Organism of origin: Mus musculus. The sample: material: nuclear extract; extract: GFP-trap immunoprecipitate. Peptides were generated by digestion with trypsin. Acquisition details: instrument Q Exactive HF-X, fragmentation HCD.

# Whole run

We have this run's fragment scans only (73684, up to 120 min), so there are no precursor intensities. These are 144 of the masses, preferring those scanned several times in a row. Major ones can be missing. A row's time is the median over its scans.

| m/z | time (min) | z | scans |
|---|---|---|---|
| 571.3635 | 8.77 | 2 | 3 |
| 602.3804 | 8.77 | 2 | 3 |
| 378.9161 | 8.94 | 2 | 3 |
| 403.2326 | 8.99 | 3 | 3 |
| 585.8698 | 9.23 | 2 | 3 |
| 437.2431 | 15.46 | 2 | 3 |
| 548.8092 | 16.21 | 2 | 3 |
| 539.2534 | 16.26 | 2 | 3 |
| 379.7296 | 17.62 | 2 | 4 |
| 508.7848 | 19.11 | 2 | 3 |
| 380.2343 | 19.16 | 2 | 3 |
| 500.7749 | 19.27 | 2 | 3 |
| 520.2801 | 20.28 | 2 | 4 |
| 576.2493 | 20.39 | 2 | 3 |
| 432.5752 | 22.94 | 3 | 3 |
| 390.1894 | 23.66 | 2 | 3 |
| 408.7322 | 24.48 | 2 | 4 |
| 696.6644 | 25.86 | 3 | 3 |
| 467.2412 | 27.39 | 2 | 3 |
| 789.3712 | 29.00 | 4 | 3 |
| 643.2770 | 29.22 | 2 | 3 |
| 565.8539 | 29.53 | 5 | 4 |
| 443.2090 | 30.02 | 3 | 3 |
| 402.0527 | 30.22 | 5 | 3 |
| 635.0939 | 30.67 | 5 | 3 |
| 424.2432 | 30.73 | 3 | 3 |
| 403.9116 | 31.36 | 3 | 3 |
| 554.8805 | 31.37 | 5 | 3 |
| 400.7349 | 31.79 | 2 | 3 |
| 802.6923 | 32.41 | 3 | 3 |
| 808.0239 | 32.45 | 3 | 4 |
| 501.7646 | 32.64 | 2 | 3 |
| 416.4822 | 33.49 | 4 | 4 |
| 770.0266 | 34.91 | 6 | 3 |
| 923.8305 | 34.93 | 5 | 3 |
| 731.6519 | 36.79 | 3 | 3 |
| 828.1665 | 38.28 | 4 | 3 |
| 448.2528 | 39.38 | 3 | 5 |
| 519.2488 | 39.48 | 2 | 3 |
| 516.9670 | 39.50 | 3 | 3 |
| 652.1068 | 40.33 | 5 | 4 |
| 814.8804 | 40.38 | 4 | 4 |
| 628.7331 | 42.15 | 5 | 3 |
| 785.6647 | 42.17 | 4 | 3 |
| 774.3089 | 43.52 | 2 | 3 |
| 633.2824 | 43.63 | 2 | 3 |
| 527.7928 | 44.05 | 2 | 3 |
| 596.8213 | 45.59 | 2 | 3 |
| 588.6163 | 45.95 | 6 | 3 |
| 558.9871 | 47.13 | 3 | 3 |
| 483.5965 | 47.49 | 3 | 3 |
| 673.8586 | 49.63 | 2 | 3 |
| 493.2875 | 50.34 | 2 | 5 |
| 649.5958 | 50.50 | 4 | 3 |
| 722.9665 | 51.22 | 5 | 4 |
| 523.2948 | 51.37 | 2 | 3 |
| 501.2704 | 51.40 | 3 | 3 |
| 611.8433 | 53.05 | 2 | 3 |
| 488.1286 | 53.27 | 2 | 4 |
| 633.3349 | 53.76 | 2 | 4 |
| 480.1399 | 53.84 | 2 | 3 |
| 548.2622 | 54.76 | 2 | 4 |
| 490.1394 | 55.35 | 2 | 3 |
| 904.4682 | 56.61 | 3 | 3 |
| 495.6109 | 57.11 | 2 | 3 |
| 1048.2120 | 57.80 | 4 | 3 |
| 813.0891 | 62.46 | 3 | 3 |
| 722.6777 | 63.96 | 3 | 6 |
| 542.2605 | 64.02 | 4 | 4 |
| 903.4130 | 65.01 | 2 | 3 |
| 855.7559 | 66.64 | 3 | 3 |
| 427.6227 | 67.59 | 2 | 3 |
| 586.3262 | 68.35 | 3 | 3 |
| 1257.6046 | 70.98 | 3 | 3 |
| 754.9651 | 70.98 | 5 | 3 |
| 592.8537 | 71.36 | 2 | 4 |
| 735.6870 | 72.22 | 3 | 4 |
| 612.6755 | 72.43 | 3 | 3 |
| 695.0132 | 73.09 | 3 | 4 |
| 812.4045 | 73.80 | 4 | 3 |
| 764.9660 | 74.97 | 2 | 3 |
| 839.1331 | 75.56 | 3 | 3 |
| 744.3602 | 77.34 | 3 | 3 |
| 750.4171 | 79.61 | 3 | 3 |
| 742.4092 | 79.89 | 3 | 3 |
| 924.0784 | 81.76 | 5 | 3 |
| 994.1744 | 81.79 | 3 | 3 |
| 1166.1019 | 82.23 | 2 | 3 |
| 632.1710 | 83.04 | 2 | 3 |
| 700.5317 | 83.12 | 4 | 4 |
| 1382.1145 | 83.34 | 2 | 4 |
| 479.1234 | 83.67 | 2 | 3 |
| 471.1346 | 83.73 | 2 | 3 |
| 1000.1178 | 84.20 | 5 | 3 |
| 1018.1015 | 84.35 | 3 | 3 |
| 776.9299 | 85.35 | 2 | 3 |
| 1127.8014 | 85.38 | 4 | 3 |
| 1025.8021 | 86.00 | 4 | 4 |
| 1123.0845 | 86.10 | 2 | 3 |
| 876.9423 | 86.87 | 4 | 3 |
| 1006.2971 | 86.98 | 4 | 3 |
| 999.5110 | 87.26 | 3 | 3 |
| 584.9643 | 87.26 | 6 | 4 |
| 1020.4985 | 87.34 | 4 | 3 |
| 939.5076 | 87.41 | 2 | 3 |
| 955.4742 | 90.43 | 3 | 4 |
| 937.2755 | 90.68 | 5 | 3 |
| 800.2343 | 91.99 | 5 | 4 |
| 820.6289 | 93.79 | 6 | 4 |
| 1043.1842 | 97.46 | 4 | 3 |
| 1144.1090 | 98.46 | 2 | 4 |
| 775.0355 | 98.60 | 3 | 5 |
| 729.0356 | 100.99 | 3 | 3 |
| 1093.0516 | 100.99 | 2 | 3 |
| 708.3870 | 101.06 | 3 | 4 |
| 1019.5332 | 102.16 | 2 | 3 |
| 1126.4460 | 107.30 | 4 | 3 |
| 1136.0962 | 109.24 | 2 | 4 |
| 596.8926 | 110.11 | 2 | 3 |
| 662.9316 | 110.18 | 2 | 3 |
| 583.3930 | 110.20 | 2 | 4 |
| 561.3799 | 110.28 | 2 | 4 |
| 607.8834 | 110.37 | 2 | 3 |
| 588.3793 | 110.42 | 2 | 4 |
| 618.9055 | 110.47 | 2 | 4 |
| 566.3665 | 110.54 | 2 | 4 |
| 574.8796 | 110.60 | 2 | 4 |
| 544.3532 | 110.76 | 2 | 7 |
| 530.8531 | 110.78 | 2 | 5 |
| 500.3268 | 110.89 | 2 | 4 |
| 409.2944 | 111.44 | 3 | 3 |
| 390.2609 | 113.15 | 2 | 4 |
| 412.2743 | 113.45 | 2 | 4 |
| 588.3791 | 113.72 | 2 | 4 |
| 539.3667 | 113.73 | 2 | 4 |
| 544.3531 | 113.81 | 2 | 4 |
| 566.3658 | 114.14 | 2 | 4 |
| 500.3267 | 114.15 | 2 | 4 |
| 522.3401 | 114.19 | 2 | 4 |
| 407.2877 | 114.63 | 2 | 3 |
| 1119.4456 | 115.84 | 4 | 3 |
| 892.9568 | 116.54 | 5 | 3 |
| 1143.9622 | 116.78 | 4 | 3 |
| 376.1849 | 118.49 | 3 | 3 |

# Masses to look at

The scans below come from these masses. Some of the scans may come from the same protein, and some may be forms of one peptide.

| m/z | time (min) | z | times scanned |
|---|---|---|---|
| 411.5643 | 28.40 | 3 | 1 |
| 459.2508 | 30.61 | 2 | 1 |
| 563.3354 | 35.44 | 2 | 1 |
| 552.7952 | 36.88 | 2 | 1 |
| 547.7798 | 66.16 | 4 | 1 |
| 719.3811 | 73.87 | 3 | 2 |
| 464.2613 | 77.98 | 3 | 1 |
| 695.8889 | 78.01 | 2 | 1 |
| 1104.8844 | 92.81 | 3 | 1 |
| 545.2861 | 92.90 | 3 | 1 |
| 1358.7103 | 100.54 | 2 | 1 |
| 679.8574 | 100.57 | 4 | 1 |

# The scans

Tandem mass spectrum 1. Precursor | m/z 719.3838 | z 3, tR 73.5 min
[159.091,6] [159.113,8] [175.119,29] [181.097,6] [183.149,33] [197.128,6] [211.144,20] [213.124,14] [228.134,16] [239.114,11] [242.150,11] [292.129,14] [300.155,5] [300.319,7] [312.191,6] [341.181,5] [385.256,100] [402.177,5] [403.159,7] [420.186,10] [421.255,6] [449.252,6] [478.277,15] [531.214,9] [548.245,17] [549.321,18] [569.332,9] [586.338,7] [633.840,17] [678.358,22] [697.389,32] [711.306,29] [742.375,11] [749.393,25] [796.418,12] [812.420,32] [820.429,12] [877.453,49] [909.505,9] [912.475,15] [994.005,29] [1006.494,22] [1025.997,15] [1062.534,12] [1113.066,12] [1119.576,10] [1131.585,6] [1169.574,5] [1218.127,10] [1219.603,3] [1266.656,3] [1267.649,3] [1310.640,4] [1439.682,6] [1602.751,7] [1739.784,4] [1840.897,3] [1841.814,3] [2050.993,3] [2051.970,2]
Top hit: [+42.0106]-AVQPKETLQLEGAAEAGFVR, probability 99%
Marked peaks:
mz,ion
877.453,y_9
697.389,internal PKETLQ
175.119,y_1
749.393,y_7
1006.494,y_10
678.358,y_6
478.277,y_4
213.124,b_2
820.429,y_8
796.418,b_7
1119.576,y_11
909.505,b_8
569.332,internal PKETL
421.255,y_3
300.155,internal LEG
341.181,b_3
Apparently also in the isolation window: YQQQYLQPLPLTHYELVTDTFGHRAPDPLR (5+, m/z 720.17): b_2 292.129, y_3 385.256, b_3 420.186, b_4 548.245, b_5 711.306

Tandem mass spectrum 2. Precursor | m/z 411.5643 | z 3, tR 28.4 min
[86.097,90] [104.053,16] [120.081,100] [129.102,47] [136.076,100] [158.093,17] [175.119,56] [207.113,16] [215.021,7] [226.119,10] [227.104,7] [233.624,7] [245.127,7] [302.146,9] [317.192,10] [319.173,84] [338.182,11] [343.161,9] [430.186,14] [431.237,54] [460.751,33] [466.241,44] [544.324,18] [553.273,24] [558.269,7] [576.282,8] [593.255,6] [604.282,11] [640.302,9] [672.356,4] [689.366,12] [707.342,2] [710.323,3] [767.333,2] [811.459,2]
Top hit: KMQSTLINAAR, probability 99%
Marked peaks:
mz,ion
86.097,L/I immonium
175.119,y_1
431.237,y_4
544.324,y_5
158.093,y_1-NH3
104.053,M immonium
689.366,b_6
317.192,y_3
576.282,b_5
558.269,b_5-H2O

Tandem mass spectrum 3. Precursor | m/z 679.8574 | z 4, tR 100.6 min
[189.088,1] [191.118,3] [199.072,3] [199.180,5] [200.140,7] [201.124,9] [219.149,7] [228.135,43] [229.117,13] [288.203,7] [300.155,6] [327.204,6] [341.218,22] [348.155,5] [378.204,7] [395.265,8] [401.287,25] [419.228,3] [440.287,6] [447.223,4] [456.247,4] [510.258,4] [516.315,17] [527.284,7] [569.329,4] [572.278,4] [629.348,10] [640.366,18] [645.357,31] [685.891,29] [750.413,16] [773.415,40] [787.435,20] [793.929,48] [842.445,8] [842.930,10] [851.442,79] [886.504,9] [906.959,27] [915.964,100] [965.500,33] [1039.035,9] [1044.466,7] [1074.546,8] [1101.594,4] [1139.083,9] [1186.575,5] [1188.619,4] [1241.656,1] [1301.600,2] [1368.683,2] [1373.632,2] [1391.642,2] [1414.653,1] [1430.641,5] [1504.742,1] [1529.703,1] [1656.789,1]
Top hit: LNLVEAFVEDSELRQSLQEDLLR, probability 99%
Marked peaks:
mz,ion
915.964,b_16^2+
851.442,y_14^2+
793.929,y_13^2+
228.135,b_2
773.415,y_6
965.500,y_16^2+
645.357,y_5
685.891,y_11^2+
906.959,b_16-H2O^2+
401.287,y_3
341.218,b_3
787.435,b_7
640.366,b_6
516.315,y_4
750.413,y_12^2+
229.117,internal VE
842.930,y_14-NH3^2+
629.348,y_10^2+
1039.035,y_17^2+
886.504,b_8
201.124,internal SL
1074.546,y_18^2+
842.445,y_14-H2O^2+
200.140,a_2
288.203,y_2
378.204,y_6-H2O^2+
327.204,internal NLV
440.287,b_4
300.155,internal VEA
348.155,internal EAF
569.329,b_5
1101.594,y_9
447.223,internal VEAF
456.247,internal NLVE

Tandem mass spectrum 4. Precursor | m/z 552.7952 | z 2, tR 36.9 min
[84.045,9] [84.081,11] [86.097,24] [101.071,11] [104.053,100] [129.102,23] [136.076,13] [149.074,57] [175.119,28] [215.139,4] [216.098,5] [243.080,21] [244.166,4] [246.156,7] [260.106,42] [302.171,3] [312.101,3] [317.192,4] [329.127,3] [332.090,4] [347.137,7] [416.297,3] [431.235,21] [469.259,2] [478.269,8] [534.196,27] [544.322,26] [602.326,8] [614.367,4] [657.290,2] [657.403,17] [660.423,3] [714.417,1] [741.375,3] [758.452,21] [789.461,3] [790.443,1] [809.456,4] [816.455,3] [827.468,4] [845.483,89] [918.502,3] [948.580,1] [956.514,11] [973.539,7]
Compared with scan 2, this peptide measures about 128.10 Da lighter. The peaks in common include that scan's y_1, y_3, y_4 and y_5.
Top hit: MQSTLINAAR, probability 99%
Marked peaks:
mz,ion
104.053,M immonium
845.483,y_8
260.106,b_2
175.119,y_1
544.322,y_5
86.097,L/I immonium
243.080,b_2-NH3
758.452,y_7
431.235,y_4
657.403,y_6
101.071,Q immonium
956.514,y_9-NH3
84.045,Q-NH3 immonium
478.269,y_9-H2O^2+
246.156,y_2
973.539,y_9
347.137,b_3
216.098,internal QS
215.139,internal TL
827.468,y_8-H2O
317.192,y_3
302.171,internal STL
329.127,b_3-H2O

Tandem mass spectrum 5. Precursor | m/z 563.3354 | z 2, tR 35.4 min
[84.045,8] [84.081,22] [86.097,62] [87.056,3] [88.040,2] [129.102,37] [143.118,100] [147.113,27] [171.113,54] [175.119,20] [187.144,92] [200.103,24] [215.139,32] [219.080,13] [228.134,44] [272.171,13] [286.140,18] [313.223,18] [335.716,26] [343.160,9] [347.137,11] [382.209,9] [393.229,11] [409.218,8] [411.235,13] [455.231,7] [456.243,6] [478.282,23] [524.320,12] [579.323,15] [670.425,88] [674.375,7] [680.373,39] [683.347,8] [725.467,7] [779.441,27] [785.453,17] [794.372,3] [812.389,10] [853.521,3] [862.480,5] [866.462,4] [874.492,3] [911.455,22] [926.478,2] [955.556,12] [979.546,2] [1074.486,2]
Top hit: GLGLDPGKQIK, probability 99%
Marked peaks:
mz,ion
143.118,a_2
670.425,y_6
86.097,L/I immonium
171.113,b_2
228.134,b_3
129.102,y_1-H2O
147.113,y_1
335.716,y_6^2+
478.282,y_9^2+
84.081,K-NH3 immonium
286.140,internal GLD
785.453,y_7
411.235,internal PGKQ
955.556,y_9
524.320,internal PGKQI
393.229,y_7^2+
84.045,Q-NH3 immonium
456.243,b_5
88.040,D immonium

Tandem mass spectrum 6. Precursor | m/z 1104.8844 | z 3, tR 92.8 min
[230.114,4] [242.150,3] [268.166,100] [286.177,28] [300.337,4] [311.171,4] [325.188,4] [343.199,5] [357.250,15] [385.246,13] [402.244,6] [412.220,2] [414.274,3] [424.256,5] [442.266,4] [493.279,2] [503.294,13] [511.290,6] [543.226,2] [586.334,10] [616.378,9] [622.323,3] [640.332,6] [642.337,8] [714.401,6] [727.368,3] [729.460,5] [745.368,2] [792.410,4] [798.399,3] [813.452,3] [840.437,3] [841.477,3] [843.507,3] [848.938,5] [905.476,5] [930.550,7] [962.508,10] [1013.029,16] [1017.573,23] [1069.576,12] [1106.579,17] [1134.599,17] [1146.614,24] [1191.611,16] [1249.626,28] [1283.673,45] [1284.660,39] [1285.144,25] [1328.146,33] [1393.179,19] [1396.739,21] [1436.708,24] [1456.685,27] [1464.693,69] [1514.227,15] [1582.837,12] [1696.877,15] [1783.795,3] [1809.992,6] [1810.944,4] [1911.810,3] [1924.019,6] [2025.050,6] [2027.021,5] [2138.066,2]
Top hit: ATLVGSESADDELTNLNWLHESSNLLTNLR, probability 99%
Marked peaks:
mz,ion
268.166,b_3-H2O
1464.693,y_26^2+
1283.673,y_11
1284.660,y_22^2+
1328.146,y_23^2+
286.177,b_3
1146.614,y_10
1017.573,y_9
1396.739,y_12
1013.029,y_17^2+
1191.611,y_20^2+
1514.227,y_27^2+
1696.877,y_14
357.250,a_4
503.294,y_4
385.246,b_4
1582.837,y_13
1069.576,y_18^2+
962.508,y_16^2+
616.378,y_5
642.337,y_11^2+
930.550,y_8
640.332,b_7-H2O
511.290,b_6-H2O
402.244,y_3
1809.992,y_15
2025.050,y_17
1924.019,y_16
905.476,y_15^2+
848.938,y_14^2+
729.460,y_6
424.256,b_5-H2O
442.266,b_5
843.507,y_7
727.368,b_8-H2O
798.399,b_9-H2O
840.437,y_14-NH3^2+
414.274,a_5
745.368,b_8

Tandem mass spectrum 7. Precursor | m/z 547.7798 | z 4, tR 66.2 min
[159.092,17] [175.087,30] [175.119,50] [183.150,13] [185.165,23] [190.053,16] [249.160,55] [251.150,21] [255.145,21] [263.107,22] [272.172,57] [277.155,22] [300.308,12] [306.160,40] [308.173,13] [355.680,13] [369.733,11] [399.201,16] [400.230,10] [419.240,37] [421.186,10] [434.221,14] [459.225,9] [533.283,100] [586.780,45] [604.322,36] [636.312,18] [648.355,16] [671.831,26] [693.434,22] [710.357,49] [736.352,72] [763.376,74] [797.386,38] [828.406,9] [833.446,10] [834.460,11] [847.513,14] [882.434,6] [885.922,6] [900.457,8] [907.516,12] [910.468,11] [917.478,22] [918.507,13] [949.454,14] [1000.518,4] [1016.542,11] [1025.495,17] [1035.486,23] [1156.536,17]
Top hit: KGVCDQSFGIHVAELANFPR, probability 99%
Marked peaks:
mz,ion
533.283,y_4
736.352,b_14^2+
272.172,y_2
175.119,y_1
586.780,b_11^2+
419.240,y_3
604.322,y_5
671.831,b_13^2+
1035.486,b_10
917.478,y_8
255.145,y_2-NH3
251.150,internal IH
636.312,b_12^2+
308.173,internal GIH
1016.542,y_9
828.406,b_16^2+
900.457,y_8-NH3

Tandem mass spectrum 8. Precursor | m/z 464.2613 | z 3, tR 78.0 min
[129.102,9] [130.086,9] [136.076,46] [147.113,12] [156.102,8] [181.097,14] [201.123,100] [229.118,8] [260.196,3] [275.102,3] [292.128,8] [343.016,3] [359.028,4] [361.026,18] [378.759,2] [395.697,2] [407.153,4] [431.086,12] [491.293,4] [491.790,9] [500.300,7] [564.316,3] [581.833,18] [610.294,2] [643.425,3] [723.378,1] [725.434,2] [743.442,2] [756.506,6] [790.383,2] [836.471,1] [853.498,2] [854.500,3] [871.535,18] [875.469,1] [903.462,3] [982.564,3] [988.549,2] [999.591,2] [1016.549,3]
Top hit: DIYQDLNRLLK, probability 99%
Marked peaks:
mz,ion
201.123,a_2
136.076,Y immonium
581.833,y_9^2+
871.535,y_7
147.113,y_1
491.790,y_8-NH3^2+
130.086,y_1-NH3
129.102,y_1-H2O
229.118,b_2
292.128,internal YQ
500.300,y_8^2+
756.506,y_6
491.293,y_8-H2O^2+
407.153,internal YQD
643.425,y_5
854.500,y_7-NH3
260.196,y_2
982.564,y_8-NH3
999.591,y_8
378.759,y_6^2+

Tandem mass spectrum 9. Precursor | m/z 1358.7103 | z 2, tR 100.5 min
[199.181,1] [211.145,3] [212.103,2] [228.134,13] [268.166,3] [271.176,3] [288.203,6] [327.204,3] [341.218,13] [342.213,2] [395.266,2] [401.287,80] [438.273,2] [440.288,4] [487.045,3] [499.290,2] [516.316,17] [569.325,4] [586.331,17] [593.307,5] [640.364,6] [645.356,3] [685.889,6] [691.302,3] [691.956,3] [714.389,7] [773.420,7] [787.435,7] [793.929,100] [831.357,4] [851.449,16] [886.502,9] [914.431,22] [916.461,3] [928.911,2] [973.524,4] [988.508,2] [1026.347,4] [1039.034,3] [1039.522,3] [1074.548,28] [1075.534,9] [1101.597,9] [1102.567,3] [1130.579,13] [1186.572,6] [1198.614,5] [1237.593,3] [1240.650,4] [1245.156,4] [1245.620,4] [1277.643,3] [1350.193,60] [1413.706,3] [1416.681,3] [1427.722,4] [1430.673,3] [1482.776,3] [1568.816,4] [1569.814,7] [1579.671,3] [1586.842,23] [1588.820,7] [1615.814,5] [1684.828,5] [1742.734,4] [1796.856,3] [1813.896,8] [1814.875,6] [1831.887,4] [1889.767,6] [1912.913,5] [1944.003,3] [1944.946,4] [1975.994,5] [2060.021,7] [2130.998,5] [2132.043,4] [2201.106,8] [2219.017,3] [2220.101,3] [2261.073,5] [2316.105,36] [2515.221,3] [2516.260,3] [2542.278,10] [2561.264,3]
The same neutral mass as scan 3, in a different charge state and at about the same time. Recurring here: scan 3's y_5, y_6, y_9, y_11^2+, y_13^2+, y_14^2+, y_17^2+ and y_18^2+.
Top hit: LNLVEAFVEDSELRQSLQEDLLR, probability 99%
Marked peaks:
mz,ion
793.929,y_13^2+
401.287,y_3
1350.193,precursor-NH3^2+
2316.105,b_20
1074.548,y_18^2+
1586.842,y_13
516.316,y_4
851.449,y_14^2+
341.218,b_3
228.134,b_2
1130.579,b_10
2542.278,b_22
886.502,b_8
1101.597,y_9
2201.106,b_19
1813.896,b_16-NH3
773.420,y_6
2060.021,y_17-NH3
787.435,b_7
1569.814,y_13-NH3
685.889,y_11^2+
640.364,b_6
288.203,y_2
1615.814,b_14
1684.828,y_14-NH3
569.325,b_5
1245.156,y_21^2+
973.524,y_8
1240.650,y_10-NH3
1568.816,y_13-H2O
440.288,b_4
1482.776,y_12-NH3
1039.034,y_17^2+
327.204,internal NLV
645.356,y_5
1944.003,b_17
271.176,y_2-NH3
499.290,y_4-NH3

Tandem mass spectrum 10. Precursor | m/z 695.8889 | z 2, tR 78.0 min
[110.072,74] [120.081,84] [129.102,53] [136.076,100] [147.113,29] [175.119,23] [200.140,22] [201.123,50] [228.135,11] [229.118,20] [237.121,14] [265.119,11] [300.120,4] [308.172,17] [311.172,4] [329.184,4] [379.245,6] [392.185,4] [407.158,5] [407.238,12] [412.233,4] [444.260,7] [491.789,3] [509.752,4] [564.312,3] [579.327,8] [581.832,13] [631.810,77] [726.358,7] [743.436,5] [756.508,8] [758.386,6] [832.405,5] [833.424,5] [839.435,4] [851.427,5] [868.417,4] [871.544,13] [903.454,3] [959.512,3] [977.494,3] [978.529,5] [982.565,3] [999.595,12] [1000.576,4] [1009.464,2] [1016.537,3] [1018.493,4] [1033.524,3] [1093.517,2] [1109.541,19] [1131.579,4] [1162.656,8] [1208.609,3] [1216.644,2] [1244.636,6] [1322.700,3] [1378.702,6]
The same neutral mass as scan 8, at another charge and at about the same time. Recurring here: that scan's b_2, y_1, y_6, y_7, y_8 and y_9^2+.
Top hit: DIYQDLNRLLK, probability 99%
Marked peaks:
mz,ion
136.076,Y immonium
129.102,y_1-H2O
201.123,a_2
147.113,y_1
229.118,b_2
871.544,y_7
581.832,y_9^2+
999.595,y_8
1162.656,y_9
756.508,y_6
407.158,internal YQD
392.185,b_3
1018.493,b_8
1131.579,b_9
509.752,b_8^2+
982.565,y_8-NH3
491.789,y_8-NH3^2+

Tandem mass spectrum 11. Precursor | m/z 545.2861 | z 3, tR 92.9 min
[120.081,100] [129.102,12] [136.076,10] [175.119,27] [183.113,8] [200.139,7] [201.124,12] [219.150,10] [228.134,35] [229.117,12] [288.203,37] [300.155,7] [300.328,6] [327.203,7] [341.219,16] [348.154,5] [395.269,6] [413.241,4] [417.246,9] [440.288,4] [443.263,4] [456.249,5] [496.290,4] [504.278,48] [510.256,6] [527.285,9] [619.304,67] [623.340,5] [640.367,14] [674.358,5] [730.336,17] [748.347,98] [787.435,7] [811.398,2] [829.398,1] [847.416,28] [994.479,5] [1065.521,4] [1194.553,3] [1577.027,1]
Against scan 3, the neutral mass is about 1082.56 Da lighter. Shared peaks include that scan's b_2, b_3, b_4, b_6, b_7 and y_2.
Top hit: LNLVEAFVEDSELR, probability 99%
Marked peaks:
mz,ion
120.081,F immonium
748.347,y_6
619.304,y_5
504.278,y_4
288.203,y_2
228.134,b_2
847.416,y_7
175.119,y_1
730.336,y_6-H2O
341.219,b_3
640.367,b_6
229.117,internal VE
201.124,internal VE-CO
417.246,y_3
787.435,b_7
327.203,internal NLV
300.155,internal VEA
200.139,a_2
623.340,b_6-NH3
348.154,internal EAF
994.479,y_8
413.241,internal LVEA
1065.521,y_9
440.288,b_4
1194.553,y_10
829.398,y_7-H2O

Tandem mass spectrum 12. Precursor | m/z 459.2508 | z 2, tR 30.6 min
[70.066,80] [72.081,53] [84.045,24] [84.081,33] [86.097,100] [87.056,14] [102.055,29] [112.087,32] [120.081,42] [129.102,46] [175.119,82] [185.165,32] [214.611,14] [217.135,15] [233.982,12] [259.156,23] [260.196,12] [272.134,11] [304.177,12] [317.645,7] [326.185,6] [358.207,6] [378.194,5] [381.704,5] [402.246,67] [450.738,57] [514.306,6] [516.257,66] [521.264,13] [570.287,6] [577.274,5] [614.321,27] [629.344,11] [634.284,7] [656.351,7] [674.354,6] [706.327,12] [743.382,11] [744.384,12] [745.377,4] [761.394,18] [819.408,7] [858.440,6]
Top hit: RFPDLNR, probability 99%
Marked peaks:
mz,ion
86.097,L/I immonium
175.119,y_1
70.066,P immonium
402.246,y_3
516.257,b_4
450.738,precursor-NH3^2+
120.081,F immonium
112.087,R-NH3 immonium
614.321,y_5
761.394,y_6
87.056,N immonium
304.177,b_2
272.134,y_2-NH3
629.344,b_5
743.382,b_6

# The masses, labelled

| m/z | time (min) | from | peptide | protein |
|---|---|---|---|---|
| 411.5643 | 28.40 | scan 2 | KMQSTLINAAR | Msh2 |
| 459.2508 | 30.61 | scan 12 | RFPDLNR | Msh2 (or a close relative) |
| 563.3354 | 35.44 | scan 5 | GLGLDPGKQIK | Msh2 |
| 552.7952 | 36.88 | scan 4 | MQSTLINAAR | Msh2 |
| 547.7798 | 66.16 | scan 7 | KGVCDQSFGIHVAELANFPR | Msh2 |
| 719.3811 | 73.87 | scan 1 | [+42.0106]-AVQPKETLQLEGAAEAGFVR | Msh2 |
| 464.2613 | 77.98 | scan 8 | DIYQDLNRLLK | Msh2 |
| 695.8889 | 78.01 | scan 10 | DIYQDLNRLLK | Msh2 |
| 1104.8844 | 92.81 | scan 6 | ATLVGSESADDELTNLNWLHESSNLLTNLR | Foxn2 |
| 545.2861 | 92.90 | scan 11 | LNLVEAFVEDSELR | Msh2 |
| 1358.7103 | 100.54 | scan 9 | LNLVEAFVEDSELRQSLQEDLLR | Msh2 |
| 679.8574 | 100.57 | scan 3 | LNLVEAFVEDSELRQSLQEDLLR | Msh2 |

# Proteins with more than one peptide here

- Scans 1, 2, 3, 4, 5, 7, 8, 9, 10, 11 and 12: 9 peptides of DNA mismatch repair protein Msh2 (Msh2, P43247). These scans cover residues 2-21, 236-246, 360-389, 491-512 and 819-838 of its 935 residues. 1 of the peptides could also come from a close relative.